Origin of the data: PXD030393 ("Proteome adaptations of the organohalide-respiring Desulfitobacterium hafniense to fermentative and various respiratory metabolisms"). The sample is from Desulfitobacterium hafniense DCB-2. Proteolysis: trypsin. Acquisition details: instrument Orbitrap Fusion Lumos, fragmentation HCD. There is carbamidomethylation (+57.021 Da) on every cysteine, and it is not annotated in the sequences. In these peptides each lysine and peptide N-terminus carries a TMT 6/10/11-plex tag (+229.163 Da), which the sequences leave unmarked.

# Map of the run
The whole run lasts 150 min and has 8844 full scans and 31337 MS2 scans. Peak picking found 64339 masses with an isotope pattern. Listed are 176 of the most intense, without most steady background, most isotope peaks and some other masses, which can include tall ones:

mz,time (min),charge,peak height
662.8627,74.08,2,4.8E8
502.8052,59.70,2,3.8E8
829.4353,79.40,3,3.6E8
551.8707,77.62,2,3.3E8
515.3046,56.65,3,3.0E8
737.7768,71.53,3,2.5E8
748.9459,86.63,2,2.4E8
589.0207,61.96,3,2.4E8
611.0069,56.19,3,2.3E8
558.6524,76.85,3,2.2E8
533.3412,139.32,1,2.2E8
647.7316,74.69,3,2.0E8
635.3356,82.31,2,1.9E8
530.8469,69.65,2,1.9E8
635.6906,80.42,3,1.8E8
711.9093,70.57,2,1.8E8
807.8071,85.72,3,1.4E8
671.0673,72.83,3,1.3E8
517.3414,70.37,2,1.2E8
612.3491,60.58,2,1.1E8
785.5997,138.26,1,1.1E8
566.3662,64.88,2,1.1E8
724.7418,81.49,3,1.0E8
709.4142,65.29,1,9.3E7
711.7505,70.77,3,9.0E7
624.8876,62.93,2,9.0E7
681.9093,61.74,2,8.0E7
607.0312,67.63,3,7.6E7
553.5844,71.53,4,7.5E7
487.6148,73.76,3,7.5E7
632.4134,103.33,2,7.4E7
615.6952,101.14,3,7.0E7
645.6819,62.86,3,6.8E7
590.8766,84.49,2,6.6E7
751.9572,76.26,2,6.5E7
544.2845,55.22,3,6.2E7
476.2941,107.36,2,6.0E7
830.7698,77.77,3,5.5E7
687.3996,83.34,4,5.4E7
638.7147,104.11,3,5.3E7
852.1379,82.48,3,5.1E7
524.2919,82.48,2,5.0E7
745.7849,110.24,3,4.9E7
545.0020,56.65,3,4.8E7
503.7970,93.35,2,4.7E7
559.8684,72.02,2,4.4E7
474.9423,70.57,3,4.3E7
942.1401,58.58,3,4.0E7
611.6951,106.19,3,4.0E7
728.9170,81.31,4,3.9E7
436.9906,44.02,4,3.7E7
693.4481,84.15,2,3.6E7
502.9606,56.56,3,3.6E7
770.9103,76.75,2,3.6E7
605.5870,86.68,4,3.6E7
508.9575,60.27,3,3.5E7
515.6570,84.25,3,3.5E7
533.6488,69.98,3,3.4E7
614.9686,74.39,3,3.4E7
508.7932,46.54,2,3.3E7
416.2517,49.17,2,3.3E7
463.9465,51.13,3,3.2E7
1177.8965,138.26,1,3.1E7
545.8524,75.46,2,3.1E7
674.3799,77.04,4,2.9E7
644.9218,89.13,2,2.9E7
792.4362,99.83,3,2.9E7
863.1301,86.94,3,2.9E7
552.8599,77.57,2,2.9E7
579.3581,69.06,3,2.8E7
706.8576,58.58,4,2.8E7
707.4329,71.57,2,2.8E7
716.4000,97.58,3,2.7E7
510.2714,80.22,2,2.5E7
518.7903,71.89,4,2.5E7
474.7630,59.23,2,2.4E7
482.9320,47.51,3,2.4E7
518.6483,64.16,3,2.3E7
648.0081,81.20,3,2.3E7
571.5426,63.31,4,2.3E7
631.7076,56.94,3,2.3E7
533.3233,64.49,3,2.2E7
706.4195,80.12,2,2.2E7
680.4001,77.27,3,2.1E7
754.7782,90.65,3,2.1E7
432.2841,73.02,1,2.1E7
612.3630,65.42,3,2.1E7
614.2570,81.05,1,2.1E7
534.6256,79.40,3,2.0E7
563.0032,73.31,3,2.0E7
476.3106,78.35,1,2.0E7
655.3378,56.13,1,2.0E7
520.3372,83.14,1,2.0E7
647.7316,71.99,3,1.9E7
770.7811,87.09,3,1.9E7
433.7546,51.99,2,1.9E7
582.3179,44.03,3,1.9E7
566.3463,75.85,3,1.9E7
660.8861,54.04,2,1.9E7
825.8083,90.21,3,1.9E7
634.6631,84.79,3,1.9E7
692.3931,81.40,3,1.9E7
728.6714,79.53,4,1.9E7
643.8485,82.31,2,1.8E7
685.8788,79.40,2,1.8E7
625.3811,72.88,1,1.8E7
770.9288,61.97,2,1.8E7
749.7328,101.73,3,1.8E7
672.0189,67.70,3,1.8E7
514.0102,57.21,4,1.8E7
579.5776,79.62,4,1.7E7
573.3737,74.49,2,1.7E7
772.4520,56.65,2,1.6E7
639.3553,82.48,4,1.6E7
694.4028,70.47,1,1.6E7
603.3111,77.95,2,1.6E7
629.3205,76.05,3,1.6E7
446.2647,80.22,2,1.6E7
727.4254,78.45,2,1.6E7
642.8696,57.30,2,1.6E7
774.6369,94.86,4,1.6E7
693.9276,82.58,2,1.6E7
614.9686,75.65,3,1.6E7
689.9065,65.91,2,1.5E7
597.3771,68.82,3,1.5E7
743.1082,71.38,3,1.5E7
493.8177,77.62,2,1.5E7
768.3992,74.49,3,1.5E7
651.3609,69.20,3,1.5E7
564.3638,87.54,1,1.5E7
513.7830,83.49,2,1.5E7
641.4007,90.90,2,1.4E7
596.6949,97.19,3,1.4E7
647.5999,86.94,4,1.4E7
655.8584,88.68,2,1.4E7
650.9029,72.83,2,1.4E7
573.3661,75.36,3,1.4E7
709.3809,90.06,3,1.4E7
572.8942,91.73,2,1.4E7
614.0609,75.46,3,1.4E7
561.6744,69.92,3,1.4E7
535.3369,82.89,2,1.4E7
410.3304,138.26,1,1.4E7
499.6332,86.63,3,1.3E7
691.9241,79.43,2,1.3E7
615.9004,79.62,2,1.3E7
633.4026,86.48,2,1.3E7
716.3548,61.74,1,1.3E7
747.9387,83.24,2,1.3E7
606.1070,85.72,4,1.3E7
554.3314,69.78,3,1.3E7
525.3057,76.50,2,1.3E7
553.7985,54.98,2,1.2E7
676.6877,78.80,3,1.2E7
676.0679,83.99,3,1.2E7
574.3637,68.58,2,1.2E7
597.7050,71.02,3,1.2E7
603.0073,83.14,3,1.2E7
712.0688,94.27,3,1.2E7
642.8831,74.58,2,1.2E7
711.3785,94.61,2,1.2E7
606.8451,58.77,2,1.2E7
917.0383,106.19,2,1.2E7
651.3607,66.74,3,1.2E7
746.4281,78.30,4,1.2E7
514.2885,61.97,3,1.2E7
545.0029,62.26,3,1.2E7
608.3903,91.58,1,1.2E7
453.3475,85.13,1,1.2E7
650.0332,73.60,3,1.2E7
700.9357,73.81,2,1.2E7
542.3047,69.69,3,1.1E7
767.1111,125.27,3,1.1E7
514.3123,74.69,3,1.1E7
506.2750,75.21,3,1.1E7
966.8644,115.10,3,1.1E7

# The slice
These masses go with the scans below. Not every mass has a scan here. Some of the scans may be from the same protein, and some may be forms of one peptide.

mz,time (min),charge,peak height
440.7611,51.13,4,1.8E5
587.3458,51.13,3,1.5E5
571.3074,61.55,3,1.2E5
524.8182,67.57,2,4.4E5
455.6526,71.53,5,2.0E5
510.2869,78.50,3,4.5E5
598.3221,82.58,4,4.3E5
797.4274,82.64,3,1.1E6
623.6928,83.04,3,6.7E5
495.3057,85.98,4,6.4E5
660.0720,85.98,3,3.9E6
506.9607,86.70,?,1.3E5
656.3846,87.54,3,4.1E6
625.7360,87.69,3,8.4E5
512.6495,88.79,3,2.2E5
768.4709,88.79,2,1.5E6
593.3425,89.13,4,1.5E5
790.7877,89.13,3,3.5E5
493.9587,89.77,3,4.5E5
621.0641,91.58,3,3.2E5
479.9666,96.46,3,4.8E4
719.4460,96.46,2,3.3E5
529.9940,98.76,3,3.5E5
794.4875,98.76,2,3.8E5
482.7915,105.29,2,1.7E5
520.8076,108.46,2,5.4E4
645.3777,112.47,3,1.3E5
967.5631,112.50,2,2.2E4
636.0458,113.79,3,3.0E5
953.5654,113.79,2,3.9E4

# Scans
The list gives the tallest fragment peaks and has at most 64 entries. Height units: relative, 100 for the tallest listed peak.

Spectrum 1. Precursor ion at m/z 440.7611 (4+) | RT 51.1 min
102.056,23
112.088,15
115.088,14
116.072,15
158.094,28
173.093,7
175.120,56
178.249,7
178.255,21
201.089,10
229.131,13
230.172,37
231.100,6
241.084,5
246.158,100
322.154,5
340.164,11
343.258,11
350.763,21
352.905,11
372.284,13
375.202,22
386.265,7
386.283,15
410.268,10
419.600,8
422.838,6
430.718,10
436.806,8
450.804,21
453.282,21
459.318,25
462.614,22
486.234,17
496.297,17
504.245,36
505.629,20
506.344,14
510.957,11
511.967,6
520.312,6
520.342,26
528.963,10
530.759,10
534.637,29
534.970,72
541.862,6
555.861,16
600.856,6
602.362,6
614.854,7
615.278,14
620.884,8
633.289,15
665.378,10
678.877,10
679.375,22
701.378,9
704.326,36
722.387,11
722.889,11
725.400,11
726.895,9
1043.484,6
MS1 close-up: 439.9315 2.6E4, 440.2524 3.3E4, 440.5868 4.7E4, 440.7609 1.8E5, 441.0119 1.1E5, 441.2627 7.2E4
Best candidate: IKAERAEEEAR, probability 99%
Source protein: Global transcriptional regulator CodY (codY, B8FRG7)
Fragment annotation:
  246.158 y2
  175.120 y1
  230.172 tag ion
  704.326 y6
  504.245 y4
  158.094 y1-17
  520.342 b5-17(2+)
  102.056 imm. E
  375.202 y3
  462.614 b8(3+)
  350.763 b2(2+)
  450.804 b4(2+)
  505.629 b9(3+)
  486.234 y4-18
  555.861 b6-17(2+)
  386.283 b3(2+)
  633.289 y5
  112.088 imm. R-17
  615.278 y5-18
  229.131 y2-17
  352.905 b5(3+)
  343.258 b1
  430.718 y7(2+)
  201.089 internal AE
  530.759 y9(2+)
  419.600 b7(3+)
  173.093 internal AE-28
  1043.484 y9-17

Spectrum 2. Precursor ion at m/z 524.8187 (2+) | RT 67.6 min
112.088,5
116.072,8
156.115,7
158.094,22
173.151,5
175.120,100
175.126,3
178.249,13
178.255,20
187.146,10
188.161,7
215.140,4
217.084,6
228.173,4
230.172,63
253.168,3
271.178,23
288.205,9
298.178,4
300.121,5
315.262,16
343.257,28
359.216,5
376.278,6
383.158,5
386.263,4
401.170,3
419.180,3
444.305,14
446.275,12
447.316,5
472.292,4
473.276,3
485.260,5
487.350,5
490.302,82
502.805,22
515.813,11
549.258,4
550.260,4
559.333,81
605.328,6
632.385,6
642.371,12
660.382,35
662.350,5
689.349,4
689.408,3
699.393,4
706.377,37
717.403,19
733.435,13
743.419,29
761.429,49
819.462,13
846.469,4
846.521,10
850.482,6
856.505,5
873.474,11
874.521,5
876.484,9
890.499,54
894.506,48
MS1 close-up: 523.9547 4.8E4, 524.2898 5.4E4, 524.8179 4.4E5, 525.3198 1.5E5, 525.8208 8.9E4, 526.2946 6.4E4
Best candidate: ITDTTLR, probability 90%
Source protein: Acetyl-CoA carboxylase, biotin carboxyl carrier protein (Dhaf_3508, B8FQ65)
Fragment annotation:
  175.120 y1
  490.302 y4
  559.333 b3
  230.172 tag ion
  761.429 b5
  706.377 y6
  660.382 b4
  743.419 b5-18
  343.257 b1
  271.178 y2-17
  158.094 y1-17
  315.262 a1
  444.305 b2
  733.435 a5
  642.371 b4-18
  515.813 precursor-18(2+)
  187.146 internal TL-28
  846.521 a6
  288.205 y2
  605.328 y5
  632.385 a4
  217.084 internal TD
  856.505 b6-18
  874.521 b6
  112.088 imm. R-17
  215.140 internal TL
  689.349 y6-17
  472.292 y4-18
  473.276 y4-17
  419.180 internal TDTT

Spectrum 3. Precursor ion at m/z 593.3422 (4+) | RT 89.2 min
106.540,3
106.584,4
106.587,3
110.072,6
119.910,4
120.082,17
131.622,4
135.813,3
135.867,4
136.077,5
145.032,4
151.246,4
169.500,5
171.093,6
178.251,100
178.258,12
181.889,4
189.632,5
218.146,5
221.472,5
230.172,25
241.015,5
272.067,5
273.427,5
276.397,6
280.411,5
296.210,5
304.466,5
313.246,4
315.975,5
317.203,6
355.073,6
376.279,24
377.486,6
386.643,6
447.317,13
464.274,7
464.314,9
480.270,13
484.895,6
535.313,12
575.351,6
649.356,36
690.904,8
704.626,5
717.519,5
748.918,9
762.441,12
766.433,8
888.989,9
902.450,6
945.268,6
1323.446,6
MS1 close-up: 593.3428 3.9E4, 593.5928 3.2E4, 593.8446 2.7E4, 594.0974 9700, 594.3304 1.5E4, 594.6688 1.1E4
Best candidate: AYANLIDKQEGDFAK, probability 99%
Source protein: Uncharacterized protein (Dhaf_0992, B8FYG5)
Fragment annotation:
  649.356 b4
  230.172 tag ion
  376.279 y1
  120.082 imm. F
  447.317 y2
  535.313 b3
  762.441 b5
  888.989 b12(2+)
  766.433 y5
  690.904 y8(2+)
  464.274 b2
  136.077 imm. Y

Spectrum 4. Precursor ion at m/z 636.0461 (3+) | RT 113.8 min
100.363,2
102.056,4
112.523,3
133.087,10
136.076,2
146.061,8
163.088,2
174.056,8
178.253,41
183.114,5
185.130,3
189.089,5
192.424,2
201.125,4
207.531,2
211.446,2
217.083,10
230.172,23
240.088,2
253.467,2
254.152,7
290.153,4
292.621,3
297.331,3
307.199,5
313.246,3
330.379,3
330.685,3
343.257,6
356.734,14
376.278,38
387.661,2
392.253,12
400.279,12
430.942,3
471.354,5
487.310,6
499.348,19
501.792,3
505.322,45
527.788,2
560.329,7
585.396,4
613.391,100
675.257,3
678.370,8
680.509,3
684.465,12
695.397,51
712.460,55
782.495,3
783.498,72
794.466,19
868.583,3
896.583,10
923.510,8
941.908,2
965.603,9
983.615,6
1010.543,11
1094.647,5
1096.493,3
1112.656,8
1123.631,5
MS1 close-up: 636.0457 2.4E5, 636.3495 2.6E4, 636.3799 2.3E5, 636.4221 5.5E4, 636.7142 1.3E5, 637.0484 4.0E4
Best candidate: LGVNVALSEVW(kyn)EK, probability 90%
Source protein: Formate--tetrahydrofolate ligase 2 (fhs2, Q24ZZ8)
Fragment annotation:
  613.391 b4
  783.498 b6
  712.460 b5
  695.397 y3
  505.322 y2
  376.278 y1
  230.172 tag ion
  794.466 y4
  499.348 b3
  684.465 a5
  400.279 b2
  1010.543 y6
  896.583 b7
  217.083 internal SE
  965.603 b8-18
  1112.656 b9
  923.510 y5
  678.370 y3-17
  487.310 y2-18
  343.257 b1
  983.615 b8
  183.114 internal LS-18
  1123.631 y7
  1094.647 b9-18
  189.089 internal SE-28
  471.354 a3
  585.396 a4
  201.125 internal LS
  102.056 imm. E
  290.153 internal VW(kyn)
  868.583 a7
  185.130 internal AL

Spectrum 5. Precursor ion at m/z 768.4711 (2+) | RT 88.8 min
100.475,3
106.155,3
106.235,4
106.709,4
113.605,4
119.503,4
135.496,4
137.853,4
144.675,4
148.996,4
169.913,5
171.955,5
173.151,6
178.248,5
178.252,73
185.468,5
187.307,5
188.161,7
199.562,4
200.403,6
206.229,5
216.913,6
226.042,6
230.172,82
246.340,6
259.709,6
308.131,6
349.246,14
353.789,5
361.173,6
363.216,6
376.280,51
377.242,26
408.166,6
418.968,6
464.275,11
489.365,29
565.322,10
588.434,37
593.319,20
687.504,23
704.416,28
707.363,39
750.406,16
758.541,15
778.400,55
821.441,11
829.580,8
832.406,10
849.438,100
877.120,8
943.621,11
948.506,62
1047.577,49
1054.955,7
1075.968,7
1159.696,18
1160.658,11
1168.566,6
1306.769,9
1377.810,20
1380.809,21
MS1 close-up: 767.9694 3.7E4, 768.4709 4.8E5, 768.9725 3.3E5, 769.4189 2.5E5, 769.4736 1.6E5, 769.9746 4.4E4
Best candidate: FSENAAVVIK, probability 99%
Source protein: Large ribosomal subunit protein uL14 (rplN, B8G1X6)
Fragment annotation:
  849.438 b6
  230.172 tag ion
  948.506 b7
  778.400 b5
  376.280 y1
  1047.577 b8
  707.363 b4
  588.434 y3
  489.365 y2
  377.242 b1
  687.504 y4
  593.319 b3
  1159.696 y9
  750.406 a5
  758.541 y5
  349.246 a1
  943.621 y7
  821.441 a6
  1160.658 b9
  464.275 b2
  565.322 a3
  832.406 b6-17
  829.580 y6

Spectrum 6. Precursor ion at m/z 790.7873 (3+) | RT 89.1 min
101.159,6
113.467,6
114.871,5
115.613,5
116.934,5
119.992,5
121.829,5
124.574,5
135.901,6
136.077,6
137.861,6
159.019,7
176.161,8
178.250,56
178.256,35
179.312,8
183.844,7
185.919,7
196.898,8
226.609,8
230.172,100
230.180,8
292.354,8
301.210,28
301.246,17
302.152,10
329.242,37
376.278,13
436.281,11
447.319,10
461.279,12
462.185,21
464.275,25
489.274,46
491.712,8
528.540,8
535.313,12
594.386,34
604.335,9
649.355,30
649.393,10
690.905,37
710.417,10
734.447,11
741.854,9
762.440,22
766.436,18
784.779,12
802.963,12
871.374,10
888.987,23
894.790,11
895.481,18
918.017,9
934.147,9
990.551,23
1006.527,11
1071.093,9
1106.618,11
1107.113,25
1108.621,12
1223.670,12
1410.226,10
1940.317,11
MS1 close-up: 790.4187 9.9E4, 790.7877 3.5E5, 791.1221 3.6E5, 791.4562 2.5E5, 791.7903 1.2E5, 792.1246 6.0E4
The same neutral mass as scan 3, in a different charge state and at about the same time. The peaks in common include that scan's b3, b4, b5, b12(2+), y1, y2, y5 and y8(2+).
Best candidate: AYANLIDKQEGDFAK, probability 99%
Source protein: Uncharacterized protein (Dhaf_0992, B8FYG5)
Fragment annotation:
  230.172 tag ion
  690.905 y8(2+)
  594.386 y3
  649.355 b4
  301.210 b1
  464.275 b2
  888.987 b12(2+)
  990.551 b7
  762.440 b5
  895.481 y6
  766.436 y5
  376.278 y1
  784.779 precursor-18(3+)
  535.313 b3
  802.963 b10(2+)
  734.447 a5
  436.281 a2
  447.319 y2
  136.077 imm. Y

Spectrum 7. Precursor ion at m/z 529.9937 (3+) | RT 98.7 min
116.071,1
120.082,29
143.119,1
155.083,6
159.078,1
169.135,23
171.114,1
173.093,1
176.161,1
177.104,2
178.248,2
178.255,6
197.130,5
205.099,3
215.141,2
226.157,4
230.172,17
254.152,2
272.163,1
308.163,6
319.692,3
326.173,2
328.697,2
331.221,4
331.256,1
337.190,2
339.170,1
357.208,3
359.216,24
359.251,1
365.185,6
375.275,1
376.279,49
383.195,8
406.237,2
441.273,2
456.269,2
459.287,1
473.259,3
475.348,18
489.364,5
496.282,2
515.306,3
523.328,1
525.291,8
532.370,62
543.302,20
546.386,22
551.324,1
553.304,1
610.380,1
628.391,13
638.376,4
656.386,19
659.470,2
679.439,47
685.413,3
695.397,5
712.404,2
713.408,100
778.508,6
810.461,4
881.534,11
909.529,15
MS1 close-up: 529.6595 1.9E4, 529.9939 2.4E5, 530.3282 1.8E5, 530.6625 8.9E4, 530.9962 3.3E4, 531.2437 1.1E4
Best candidate: EPSLGPVFGVK, probability 99%
Source protein: Formate--tetrahydrofolate ligase 2 (fhs2, Q24ZZ8)
Fragment annotation:
  713.408 b5
  532.370 y3
  376.279 y1
  679.439 y4
  120.082 imm. F
  359.216 b1
  169.135 internal PV-28
  543.302 b3
  656.386 b4
  475.348 y2
  230.172 tag ion
  909.529 b7
  628.391 a4
  881.534 a7
  525.291 b3-18
  155.083 internal GP
  778.508 y5
  197.130 internal PV
  695.397 b5-18
  331.221 a1
  638.376 b4-18
  810.461 b6
  685.413 a5
  205.099 internal FG
  515.306 a3
  254.152 internal GPV
  456.269 b2
  177.104 internal FG-28
  143.119 internal LG-28
  551.324 internal PSLGPV
  359.251 y1-17
  171.114 internal LG

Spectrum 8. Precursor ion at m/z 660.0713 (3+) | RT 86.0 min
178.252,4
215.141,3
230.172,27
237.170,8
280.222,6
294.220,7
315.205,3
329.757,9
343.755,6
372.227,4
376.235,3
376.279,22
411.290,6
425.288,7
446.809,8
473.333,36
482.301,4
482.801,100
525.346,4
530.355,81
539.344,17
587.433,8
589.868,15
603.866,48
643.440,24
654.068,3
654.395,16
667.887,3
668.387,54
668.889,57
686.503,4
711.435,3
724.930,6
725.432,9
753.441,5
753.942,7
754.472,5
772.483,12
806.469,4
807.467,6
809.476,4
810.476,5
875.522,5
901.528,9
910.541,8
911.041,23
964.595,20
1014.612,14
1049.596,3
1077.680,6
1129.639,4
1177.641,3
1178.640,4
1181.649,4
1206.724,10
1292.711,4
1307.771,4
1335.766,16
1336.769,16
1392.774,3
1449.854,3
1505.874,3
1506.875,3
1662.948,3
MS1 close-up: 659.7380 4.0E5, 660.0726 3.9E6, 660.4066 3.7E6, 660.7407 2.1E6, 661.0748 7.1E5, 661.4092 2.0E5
Best candidate: KVYDLEEIGPK, probability 99%
Source protein: Saccharopine dehydrogenase (Dhaf_1555, B8FP80)
Fragment annotation:
  482.801 b4(2+)
  530.355 y3
  668.889 b7(2+) isotope
  668.387 b7(2+)
  603.866 b6(2+)
  473.333 y2
  230.172 tag ion
  643.440 y4
  376.279 y1
  964.595 b4
  539.344 b5(2+)
  1336.769 b7 isotope
  654.395 precursor-17(3+)
  1335.766 b7
  1014.612 y7
  772.483 y5
  1206.724 b6
  901.528 y6
  725.432 b8(2+) isotope
  237.170 y2(2+)
  587.433 b1
  425.288 b3(2+)
  753.942 b9(2+) isotope
  294.220 b1(2+)
  724.930 b8(2+)
  343.755 b2(2+)
  1077.680 b5
  753.441 b9(2+)
  754.472 y5-18
  1307.771 a7
  1292.711 y9
  1129.639 y8
  686.503 b2
  1506.875 b9 isotope
  1505.874 b9
  654.068 precursor-18(3+)

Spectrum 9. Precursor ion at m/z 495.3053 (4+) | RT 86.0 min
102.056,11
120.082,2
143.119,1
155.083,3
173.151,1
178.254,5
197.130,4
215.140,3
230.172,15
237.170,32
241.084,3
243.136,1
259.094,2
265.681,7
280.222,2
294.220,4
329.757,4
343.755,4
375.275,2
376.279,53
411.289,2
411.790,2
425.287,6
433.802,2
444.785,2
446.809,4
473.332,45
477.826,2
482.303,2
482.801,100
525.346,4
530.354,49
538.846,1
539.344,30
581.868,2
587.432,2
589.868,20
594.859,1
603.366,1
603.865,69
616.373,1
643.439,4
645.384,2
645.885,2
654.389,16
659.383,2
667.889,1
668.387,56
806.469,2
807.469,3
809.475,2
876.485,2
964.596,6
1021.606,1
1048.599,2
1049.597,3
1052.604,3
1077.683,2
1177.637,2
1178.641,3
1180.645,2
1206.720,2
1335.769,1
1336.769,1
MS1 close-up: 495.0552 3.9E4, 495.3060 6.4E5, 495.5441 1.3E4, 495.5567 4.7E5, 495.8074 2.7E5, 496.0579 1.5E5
The same neutral mass as scan 8, in a different charge state and at about the same time. Recurring here: that scan's b6(2+), b7, b7(2+), y1, y2, y2(2+), y3 and y4.
Best candidate: KVYDLEEIGPK, probability 99%
Source protein: Saccharopine dehydrogenase (Dhaf_1555, B8FP80)
Fragment annotation:
  482.801 b4(2+)
  603.865 b6(2+)
  668.387 b7(2+)
  376.279 y1
  530.354 y3
  473.332 y2
  237.170 y2(2+)
  539.344 b5(2+)
  230.172 tag ion
  102.056 imm. E
  265.681 y3(2+)
  425.287 b3(2+)
  964.596 b4
  294.220 b1(2+)
  343.755 b2(2+)
  643.439 y4
  241.084 internal EE-18
  155.083 internal GP
  215.140 internal LE-28
  659.383 b7-18(2+)
  1206.720 b6
  1077.683 b5
  259.094 internal EE
  587.432 b1
  1336.769 b7 isotope
  594.859 b6-18(2+)
  1335.769 b7
  243.136 internal LE

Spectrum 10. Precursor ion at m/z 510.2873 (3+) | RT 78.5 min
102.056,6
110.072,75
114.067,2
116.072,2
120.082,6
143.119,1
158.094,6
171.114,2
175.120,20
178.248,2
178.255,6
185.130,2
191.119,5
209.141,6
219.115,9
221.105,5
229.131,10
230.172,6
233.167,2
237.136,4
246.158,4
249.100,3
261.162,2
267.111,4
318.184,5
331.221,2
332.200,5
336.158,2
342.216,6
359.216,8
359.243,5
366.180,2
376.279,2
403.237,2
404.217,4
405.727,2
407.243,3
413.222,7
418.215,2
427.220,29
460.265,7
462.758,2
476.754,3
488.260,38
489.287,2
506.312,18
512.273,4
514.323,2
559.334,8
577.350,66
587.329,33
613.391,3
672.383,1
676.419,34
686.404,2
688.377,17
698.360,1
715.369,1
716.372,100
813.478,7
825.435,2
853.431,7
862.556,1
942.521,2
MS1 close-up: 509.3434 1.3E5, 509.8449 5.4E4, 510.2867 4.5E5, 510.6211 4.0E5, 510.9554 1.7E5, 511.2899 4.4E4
Best candidate: EEVEHVAFLAR, probability 99%
Source protein: Aspartyl/glutamyl-tRNA(Asn/Gln) amidotransferase subunit C (gatC, B8FP45)
Fragment annotation:
  716.372 b4
  110.072 imm. H
  577.350 y5
  488.260 b2
  676.419 y6
  587.329 b3
  427.220 b5(2+)
  175.120 y1
  506.312 y4
  688.377 a4
  229.131 y2-17
  219.115 internal AF
  559.334 a3
  359.216 b1
  853.431 b5
  460.265 a2
  813.478 y7
  120.082 imm. F
  342.216 y3-17
  230.172 tag ion
  102.056 imm. E
  209.141 internal HV-28
  158.094 y1-17
  359.243 y3
  332.200 internal AFL
  191.119 internal AF-28
  318.184 internal VAF
  246.158 y2
  512.273 b7(2+)
  267.111 internal EH
  237.136 internal HV
  249.100 internal EH-18
  407.243 y7(2+)
  476.754 b6(2+)
  825.435 a5
  261.162 internal FL
  418.215 b5-18(2+)
  942.521 y8
  233.167 internal FL-28
  185.130 internal LA
  331.221 a1
  171.114 internal VA
  403.237 internal AFLA
  462.758 y8-18(2+)
  489.287 y4-17
  366.180 internal VEH
  143.119 internal VA-28
  698.360 b4-18

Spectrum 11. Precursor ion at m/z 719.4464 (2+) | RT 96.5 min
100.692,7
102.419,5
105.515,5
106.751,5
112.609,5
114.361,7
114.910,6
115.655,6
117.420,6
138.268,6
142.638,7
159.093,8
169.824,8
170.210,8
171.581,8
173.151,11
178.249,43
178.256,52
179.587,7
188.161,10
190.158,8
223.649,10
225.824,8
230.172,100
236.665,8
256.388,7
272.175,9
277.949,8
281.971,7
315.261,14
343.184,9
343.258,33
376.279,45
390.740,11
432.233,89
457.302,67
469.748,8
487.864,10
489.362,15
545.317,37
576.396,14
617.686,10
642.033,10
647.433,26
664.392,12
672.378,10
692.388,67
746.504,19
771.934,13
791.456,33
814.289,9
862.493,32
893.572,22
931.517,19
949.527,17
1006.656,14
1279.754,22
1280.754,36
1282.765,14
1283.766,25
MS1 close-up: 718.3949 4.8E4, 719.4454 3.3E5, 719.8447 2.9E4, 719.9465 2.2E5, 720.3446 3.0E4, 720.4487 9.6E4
Best candidate: SDIFVASIK, probability 99%
Source protein: Uncharacterized protein (Dhaf_0992, B8FYG5)
Fragment annotation:
  230.172 tag ion
  432.233 b2
  692.388 b4
  376.279 y1
  545.317 b3
  791.456 b5
  862.493 b6
  647.433 y4
  893.572 y6
  931.517 b7-18
  746.504 y5
  949.527 b7
  489.362 y2
  576.396 y3
  1006.656 y7
  664.392 a4

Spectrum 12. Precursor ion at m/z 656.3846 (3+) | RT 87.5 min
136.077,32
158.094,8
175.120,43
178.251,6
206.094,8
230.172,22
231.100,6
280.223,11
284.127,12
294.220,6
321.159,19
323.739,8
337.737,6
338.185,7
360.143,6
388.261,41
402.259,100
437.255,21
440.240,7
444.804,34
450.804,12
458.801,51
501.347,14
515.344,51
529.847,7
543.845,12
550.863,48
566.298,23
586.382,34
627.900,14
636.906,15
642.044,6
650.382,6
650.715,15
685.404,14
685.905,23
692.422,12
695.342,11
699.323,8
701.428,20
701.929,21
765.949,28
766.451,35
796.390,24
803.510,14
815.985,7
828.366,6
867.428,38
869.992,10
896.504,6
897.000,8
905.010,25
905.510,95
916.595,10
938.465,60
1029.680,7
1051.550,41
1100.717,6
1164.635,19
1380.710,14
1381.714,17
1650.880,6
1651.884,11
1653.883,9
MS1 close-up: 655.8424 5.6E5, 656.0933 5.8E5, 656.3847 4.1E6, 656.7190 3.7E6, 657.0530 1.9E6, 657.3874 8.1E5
Best candidate: KSEILAATEEVYR, probability 99%
Source protein: Phosphate transport regulator (Dhaf_4359, B8FVG2)
Fragment annotation:
  402.259 b3(2+)
  938.465 y8
  458.801 b4(2+)
  515.344 b5(2+)
  550.863 b6(2+)
  175.120 y1
  1051.550 y9
  867.428 y7
  766.451 b10(2+) isotope
  586.382 b7(2+)
  136.077 imm. Y
  765.949 b10(2+)
  796.390 y6
  566.298 y4
  230.172 tag ion
  701.929 b9(2+) isotope
  437.255 y3
  701.428 b9(2+)
  1164.635 y10
  321.159 y2-17
  1381.714 y12 isotope
  650.715 precursor-17(3+)
  636.906 b8(2+)
  627.900 b8-18(2+)
  1380.710 y12
  803.510 b3
  692.422 b9-18(2+)
  695.342 y5
  916.595 b4
  158.094 y1-17
  338.185 y2
  1029.680 b5
  337.737 b2(2+)
  294.220 b1(2+)
  650.382 precursor-18(3+)
  1100.717 b6
  360.143 internal TEE
  231.100 internal TE

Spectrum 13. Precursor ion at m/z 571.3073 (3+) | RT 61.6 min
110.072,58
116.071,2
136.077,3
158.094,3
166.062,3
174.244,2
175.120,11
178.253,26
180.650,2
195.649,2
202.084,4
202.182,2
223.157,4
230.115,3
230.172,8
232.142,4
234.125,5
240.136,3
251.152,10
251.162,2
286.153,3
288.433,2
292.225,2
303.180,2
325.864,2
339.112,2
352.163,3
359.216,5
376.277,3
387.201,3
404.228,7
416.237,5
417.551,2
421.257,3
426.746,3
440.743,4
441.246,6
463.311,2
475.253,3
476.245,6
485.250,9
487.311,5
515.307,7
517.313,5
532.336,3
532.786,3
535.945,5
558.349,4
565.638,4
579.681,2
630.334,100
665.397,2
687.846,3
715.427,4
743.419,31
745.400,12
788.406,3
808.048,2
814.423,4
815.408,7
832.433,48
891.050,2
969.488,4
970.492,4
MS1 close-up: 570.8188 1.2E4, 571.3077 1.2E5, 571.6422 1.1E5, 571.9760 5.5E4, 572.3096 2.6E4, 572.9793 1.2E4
Best candidate: EGVDLHSNNLTQR, probability 99%
Source protein: Putative transcriptional regulator, GntR family (Dhaf_3288, B8G2F6)
Fragment annotation:
  630.334 b4
  110.072 imm. H
  832.433 y7
  743.419 b5
  745.400 y6
  175.120 y1
  251.152 internal LH
  485.250 y8(2+)
  230.172 tag ion
  515.307 b3
  404.228 y3
  815.408 y7-17
  476.245 y8-18(2+)
  416.237 b2
  359.216 b1
  487.311 a3
  517.313 y4
  440.743 b6(2+)
  970.492 y8 isotope
  223.157 internal LH-28
  814.423 y7-18
  715.427 a5
  969.488 y8
  202.084 internal SN
  387.201 y3-17
  532.786 y9-18(2+)
  475.253 b7-18(2+)
  286.153 y2-17
  230.115 internal TQ
  158.094 y1-17
  303.180 y2

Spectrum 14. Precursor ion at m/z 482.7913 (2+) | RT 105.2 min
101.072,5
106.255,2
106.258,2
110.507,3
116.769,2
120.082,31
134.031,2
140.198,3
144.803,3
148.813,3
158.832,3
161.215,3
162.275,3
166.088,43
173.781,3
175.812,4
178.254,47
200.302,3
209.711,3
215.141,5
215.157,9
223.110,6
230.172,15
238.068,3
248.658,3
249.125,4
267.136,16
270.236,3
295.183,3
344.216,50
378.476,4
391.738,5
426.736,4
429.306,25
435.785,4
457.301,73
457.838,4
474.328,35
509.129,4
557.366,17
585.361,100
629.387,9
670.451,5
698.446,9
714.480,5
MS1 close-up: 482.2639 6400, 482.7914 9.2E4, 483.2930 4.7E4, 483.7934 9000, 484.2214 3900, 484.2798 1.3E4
Best candidate: no reliable match

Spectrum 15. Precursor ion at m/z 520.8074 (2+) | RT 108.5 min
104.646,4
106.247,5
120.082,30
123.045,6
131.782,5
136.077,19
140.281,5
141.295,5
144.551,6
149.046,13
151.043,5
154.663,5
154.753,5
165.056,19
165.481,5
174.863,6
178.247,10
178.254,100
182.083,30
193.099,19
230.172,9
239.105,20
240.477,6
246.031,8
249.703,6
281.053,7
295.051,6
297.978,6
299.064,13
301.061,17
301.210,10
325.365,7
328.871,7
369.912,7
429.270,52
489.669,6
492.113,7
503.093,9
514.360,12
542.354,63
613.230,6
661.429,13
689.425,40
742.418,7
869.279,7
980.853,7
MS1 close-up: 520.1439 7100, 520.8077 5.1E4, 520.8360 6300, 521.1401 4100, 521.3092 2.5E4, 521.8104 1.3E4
Best candidate: AQLFIGY, probability 99%
Source protein: Uncharacterized protein (Dhaf_2184, B8FSK7)
Fragment annotation:
  542.354 b3
  429.270 b2
  689.425 b4
  120.082 imm. F
  182.083 y1
  239.105 y2
  136.077 imm. Y
  661.429 a4
  514.360 a3
  301.210 b1
  230.172 tag ion

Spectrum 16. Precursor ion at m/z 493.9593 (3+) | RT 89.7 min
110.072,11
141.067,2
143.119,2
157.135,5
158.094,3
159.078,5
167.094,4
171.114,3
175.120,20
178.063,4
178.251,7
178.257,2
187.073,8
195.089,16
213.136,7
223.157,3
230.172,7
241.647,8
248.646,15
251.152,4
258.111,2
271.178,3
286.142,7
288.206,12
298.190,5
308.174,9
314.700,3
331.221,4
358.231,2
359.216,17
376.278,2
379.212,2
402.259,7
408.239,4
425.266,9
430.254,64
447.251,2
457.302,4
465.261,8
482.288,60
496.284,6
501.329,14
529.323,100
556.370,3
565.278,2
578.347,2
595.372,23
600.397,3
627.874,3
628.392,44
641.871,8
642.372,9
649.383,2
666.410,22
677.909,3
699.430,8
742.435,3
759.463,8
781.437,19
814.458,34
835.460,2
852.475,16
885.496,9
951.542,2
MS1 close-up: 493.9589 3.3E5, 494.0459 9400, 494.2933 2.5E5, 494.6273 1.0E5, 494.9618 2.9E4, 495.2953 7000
Best candidate: EAVVADALGHLR, probability 99%
Source protein: Aspartate--tRNA(Asp/Asn) ligase (aspS, B8FQR6)
Fragment annotation:
  529.323 b3
  430.254 b2
  482.288 y4
  628.392 b4
  814.458 b6
  595.372 y5
  666.410 y6
  175.120 y1
  781.437 y7
  359.216 b1
  195.089 internal GH
  852.475 y8
  501.329 a3
  288.206 y2
  110.072 imm. H
  308.174 internal LGH
  885.496 b7
  425.266 y3
  241.647 y4(2+)
  699.430 b5
  187.073 internal AD
  465.261 y4-17
  230.172 tag ion
  213.136 y3(2+)
  402.259 a2
  286.142 internal VAD
  159.078 internal AD-28
  298.190 y5(2+)
  251.152 internal HL
  167.094 internal GH-28
  408.239 y3-17
  331.221 a1
  271.178 y2-17
  223.157 internal HL-28
  171.114 internal AV
  158.094 y1-17
  600.397 a4
  951.542 y9
  258.111 internal ADA
  578.347 y5-17
  143.119 internal AV-28
  649.383 y6-17
  379.212 internal ALGH

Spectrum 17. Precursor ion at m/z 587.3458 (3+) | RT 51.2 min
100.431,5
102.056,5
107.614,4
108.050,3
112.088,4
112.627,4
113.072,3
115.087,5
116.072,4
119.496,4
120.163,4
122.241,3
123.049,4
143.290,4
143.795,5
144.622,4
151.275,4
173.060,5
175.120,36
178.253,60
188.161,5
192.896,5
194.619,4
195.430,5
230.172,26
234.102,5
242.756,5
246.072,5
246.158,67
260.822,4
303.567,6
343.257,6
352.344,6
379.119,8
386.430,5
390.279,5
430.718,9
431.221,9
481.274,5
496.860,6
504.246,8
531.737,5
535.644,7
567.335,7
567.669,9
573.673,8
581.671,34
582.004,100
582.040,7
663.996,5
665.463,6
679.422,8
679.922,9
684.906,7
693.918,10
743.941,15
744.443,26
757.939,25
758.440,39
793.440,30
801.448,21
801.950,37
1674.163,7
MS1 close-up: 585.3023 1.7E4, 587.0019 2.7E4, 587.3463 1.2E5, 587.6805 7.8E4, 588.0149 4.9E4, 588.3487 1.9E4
Same neutral mass as scan 1, at another charge and at about the same time. Recurring here: that scan's b1, y1, y2, y4 and y7(2+).
Best candidate: IKAERAEEEAR, probability 98%
Source protein: Global transcriptional regulator CodY (codY, B8FRG7)
Fragment annotation:
  246.158 y2
  758.440 b9(2+) isotope
  175.120 y1
  581.671 precursor-17(3+)
  230.172 tag ion
  757.939 b9(2+)
  431.221 y7(2+) isotope
  430.718 y7(2+)
  504.246 y4
  684.906 b8-17(2+)
  343.257 b1
  102.056 imm. E
  112.088 imm. R-17

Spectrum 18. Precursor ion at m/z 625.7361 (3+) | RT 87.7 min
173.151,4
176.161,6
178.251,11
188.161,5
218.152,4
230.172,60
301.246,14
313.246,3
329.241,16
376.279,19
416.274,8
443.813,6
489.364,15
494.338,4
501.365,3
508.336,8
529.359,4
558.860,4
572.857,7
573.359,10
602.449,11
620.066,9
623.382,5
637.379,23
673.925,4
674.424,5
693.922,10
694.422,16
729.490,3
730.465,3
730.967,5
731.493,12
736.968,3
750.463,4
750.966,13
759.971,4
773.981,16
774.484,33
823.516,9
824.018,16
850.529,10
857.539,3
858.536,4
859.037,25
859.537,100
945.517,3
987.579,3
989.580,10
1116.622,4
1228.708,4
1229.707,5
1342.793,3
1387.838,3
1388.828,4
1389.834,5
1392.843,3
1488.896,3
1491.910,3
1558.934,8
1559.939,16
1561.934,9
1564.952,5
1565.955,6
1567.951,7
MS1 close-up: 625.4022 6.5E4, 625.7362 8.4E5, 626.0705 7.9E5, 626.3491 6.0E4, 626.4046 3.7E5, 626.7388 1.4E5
Best candidate: VSLKEEELLK, probability 99%
Source protein: Carbamoyltransferase (Dhaf_3636, B8FQW6)
Fragment annotation:
  230.172 tag ion
  637.379 b7(2+)
  376.279 y1
  773.981 y9(2+)
  329.241 b1
  694.422 b8(2+) isotope
  489.364 y2
  301.246 a1
  731.493 y4
  602.449 y3
  989.580 y6
  693.922 b8(2+)
  573.359 b6(2+) isotope
  620.066 precursor-17(3+)
  416.274 b2
  508.336 b5(2+)
  572.857 b6(2+)
  443.813 b4(2+)
  674.424 y7(2+) isotope
  730.967 y8(2+) isotope
  673.925 y7(2+)
  750.463 b9(2+)
  529.359 b3
  730.465 y8(2+)
  501.365 a3

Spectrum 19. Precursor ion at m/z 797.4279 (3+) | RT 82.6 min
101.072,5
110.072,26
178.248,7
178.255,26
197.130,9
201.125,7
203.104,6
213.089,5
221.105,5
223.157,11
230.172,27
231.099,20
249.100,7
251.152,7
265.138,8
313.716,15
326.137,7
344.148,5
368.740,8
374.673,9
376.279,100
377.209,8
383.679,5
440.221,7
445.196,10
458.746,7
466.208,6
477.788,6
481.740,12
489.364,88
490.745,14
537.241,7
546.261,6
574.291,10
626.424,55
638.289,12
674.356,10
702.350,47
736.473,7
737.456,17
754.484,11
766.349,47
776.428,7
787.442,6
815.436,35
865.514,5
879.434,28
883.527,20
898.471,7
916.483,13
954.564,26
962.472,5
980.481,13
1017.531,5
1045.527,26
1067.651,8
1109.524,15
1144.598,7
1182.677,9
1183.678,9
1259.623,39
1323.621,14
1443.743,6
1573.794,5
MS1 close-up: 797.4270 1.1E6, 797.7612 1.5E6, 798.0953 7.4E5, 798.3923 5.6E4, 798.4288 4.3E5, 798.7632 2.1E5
Best candidate: M(ox)CTQITEVDIAEQHIK, probability 99%
Source protein: 4-hydroxy-2-oxovalerate aldolase (Dhaf_1245, B8G187)
Fragment annotation:
  376.279 y1
  489.364 y2
  626.424 y3
  702.350 b4-64
  766.349 b4
  1259.623 b9-64
  815.436 b5-64
  879.434 b5
  230.172 tag ion
  110.072 imm. H
  1045.527 b7-64
  954.564 y6
  231.099 internal TE
  883.527 y5
  737.456 y4-17
  313.716 y3(2+)
  1109.524 b7
  1323.621 b9
  916.483 b6-64
  980.481 b6
  638.289 b3
  754.484 y4
  223.157 internal HI-28
  574.291 b3-64
  445.196 internal TEVD
  1183.678 y8 isotope
  1182.677 y8
  377.209 b1
  1067.651 y7
  736.473 y4-18
  537.241 b2
  326.137 internal EVD-18
  1144.598 b8-64
  251.152 internal HI
  477.788 y6(2+)
  203.104 internal TE-28
  466.208 internal AEQH
  1443.743 b11-64
  865.514 y5-18
  101.072 imm. Q
  213.089 internal TE-18
  344.148 internal EVD
  962.472 b6-18

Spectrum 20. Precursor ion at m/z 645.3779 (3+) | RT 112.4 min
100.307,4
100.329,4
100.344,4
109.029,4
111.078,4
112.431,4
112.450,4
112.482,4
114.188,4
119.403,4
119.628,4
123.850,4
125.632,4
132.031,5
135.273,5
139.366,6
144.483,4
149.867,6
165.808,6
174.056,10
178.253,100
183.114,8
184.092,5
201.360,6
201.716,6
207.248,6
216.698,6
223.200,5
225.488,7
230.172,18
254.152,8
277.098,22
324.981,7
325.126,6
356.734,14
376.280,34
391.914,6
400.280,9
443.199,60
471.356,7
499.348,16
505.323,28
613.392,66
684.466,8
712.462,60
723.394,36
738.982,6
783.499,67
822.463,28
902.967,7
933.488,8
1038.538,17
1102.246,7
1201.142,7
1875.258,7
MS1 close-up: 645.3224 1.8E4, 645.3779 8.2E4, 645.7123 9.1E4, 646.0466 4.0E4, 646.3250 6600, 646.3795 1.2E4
Relative to scan 4, this peptide measures about 28.00 Da heavier. Recurring here: that scan's b2, b3, b4, b5, b6, y1 and y2. Moved by the same mass: that scan's y3 to 723.394, y4 to 822.463, y6 to 1038.538.
Best candidate: LGVNVALSEVW(diox)EK, probability 90%
Source protein: Formate--tetrahydrofolate ligase 2 (fhs2, Q24ZZ8)
Fragment annotation:
  783.499 b6
  613.392 b4
  712.462 b5
  723.394 y3
  376.280 y1
  822.463 y4
  505.323 y2
  230.172 tag ion
  1038.538 y6
  499.348 b3
  400.280 b2
  684.466 a5
  933.488 y5-18
  471.356 a3

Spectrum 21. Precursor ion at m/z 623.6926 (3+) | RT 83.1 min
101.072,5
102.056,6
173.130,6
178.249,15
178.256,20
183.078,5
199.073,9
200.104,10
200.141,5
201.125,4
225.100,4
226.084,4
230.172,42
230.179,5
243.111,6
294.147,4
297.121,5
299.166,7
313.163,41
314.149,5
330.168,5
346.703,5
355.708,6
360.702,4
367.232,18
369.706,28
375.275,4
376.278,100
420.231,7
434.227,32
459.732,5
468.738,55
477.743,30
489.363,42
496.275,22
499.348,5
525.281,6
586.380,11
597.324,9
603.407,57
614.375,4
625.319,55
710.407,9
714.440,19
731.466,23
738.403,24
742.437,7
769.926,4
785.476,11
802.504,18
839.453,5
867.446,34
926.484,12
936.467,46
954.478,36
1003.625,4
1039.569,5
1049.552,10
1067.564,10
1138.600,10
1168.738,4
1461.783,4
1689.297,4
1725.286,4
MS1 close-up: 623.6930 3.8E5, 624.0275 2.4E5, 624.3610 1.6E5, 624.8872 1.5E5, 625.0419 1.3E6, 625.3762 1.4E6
Best candidate: HEELESLAQNIK, probability 99%
Source protein: Saccharopine dehydrogenase (Dhaf_1555, B8FP80)
Fragment annotation:
  376.278 y1
  603.407 y3
  468.738 b6-18(2+)
  625.319 b3
  936.467 b6-18
  489.363 y2
  230.172 tag ion
  313.163 b3(2+)
  954.478 b6
  867.446 b5
  434.227 b5(2+)
  477.743 b6(2+)
  369.706 b4(2+)
  738.403 b4
  731.466 y4
  496.275 b2
  714.440 y4-17
  802.504 y5
  367.232 b1
  926.484 a6
  586.380 y3-17
  785.476 y5-17
  1067.564 b7
  1138.600 b8
  1049.552 b7-18
  200.104 internal AQ
  597.324 a3
  710.407 a4
  243.111 internal QN
  102.056 imm. E
  525.281 b7-18(2+)
  173.130 internal SL-28
  330.168 internal LES
  839.453 a5
  314.149 internal AQN
  101.072 imm. Q
  1039.569 a7
  360.702 b4-18(2+)
  201.125 internal SL

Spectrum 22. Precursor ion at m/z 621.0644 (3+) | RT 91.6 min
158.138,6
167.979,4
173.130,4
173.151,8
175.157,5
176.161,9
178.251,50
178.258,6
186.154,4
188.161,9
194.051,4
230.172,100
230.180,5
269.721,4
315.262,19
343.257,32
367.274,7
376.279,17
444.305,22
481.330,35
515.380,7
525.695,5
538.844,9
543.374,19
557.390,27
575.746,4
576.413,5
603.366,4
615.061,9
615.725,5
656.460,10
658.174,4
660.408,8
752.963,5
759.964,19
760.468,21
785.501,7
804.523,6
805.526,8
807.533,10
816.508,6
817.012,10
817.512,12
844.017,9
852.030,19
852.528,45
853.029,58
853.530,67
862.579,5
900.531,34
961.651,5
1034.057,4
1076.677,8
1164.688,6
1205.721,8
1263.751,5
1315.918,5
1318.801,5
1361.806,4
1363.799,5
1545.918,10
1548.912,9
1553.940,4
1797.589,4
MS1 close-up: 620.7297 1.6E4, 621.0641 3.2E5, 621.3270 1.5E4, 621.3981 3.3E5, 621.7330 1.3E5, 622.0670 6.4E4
Best candidate: LTVIEDVEKK, probability 99%
Source protein: DUF4309 domain-containing protein (Dhaf_2143, B8FS39)
Fragment annotation:
  230.172 tag ion
  481.330 y4(2+)
  900.531 b6
  343.257 b1
  444.305 b2
  760.468 y9(2+) isotope
  315.262 a1
  759.964 y9(2+)
  543.374 b3
  376.279 y1
  656.460 b4
  615.061 precursor-18(3+)
  538.844 y5(2+)
  1205.721 y6
  1076.677 y5
  785.501 b5
  367.274 y2(2+)
  515.380 a3
  1318.801 y7
  961.651 y4
  862.579 y3
  603.366 y6(2+)

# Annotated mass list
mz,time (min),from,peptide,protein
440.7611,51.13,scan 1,IKAERAEEEAR,codY
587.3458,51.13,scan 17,IKAERAEEEAR,codY
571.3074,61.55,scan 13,EGVDLHSNNLTQR,"Putative transcriptional regulator, GntR family (B8G2F6)"
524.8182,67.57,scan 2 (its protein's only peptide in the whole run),ITDTTLR,"Acetyl-CoA carboxylase, biotin carboxyl carrier protein (B8FQ65) (rests on one peptide)"
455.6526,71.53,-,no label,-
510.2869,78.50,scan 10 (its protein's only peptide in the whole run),EEVEHVAFLAR,gatC (rests on one peptide)
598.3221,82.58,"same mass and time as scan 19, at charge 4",M(ox)CTQITEVDIAEQHIK,Dhaf_1245
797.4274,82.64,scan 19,M(ox)CTQITEVDIAEQHIK,Dhaf_1245
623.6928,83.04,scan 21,HEELESLAQNIK,Saccharopine dehydrogenase (B8FP80)
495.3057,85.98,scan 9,KVYDLEEIGPK,Saccharopine dehydrogenase (B8FP80)
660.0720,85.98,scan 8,KVYDLEEIGPK,Saccharopine dehydrogenase (B8FP80)
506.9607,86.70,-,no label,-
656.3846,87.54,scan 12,KSEILAATEEVYR,Phosphate transport regulator (B8FVG2)
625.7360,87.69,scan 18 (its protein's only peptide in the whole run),VSLKEEELLK,Carbamoyltransferase (B8FQW6) (rests on one peptide)
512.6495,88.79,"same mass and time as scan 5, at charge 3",FSENAAVVIK,rplN
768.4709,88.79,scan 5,FSENAAVVIK,rplN
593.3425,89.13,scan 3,AYANLIDKQEGDFAK,Uncharacterized protein (B8FYG5)
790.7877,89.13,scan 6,AYANLIDKQEGDFAK,Uncharacterized protein (B8FYG5)
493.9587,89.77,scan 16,EAVVADALGHLR,aspS
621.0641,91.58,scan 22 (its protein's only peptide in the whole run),LTVIEDVEKK,DUF4309 domain-containing protein (B8FS39) (rests on one peptide)
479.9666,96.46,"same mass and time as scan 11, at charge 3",SDIFVASIK,Uncharacterized protein (B8FYG5)
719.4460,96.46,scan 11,SDIFVASIK,Uncharacterized protein (B8FYG5)
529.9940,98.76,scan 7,EPSLGPVFGVK,fhs2
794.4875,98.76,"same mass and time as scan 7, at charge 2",EPSLGPVFGVK,fhs2
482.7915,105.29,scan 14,no label,-
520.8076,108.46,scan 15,AQLFIGY,Uncharacterized protein (B8FSK7)
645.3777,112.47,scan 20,LGVNVALSEVW(diox)EK,fhs2
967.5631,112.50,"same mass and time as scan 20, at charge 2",LGVNVALSEVW(diox)EK,fhs2
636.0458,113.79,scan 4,LGVNVALSEVW(kyn)EK,fhs2
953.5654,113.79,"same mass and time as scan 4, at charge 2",LGVNVALSEVW(kyn)EK,fhs2

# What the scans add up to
- Scans 3, 6 and 11: 2 peptides of Uncharacterized protein (Dhaf_0992, B8FYG5). These scans cover residues 98-112 and 493-501 of its 533 residues.
- Scans 4, 7 and 20: 2 peptides of Formate--tetrahydrofolate ligase 2 (fhs2, Q24ZZ8). These scans cover residues 97-107 and 402-414 of its 558 residues.
- Scans 8, 9 and 21: 2 peptides of Saccharopine dehydrogenase (Dhaf_1555, B8FP80). These scans cover residues 213-223 and 230-241 of its 401 residues.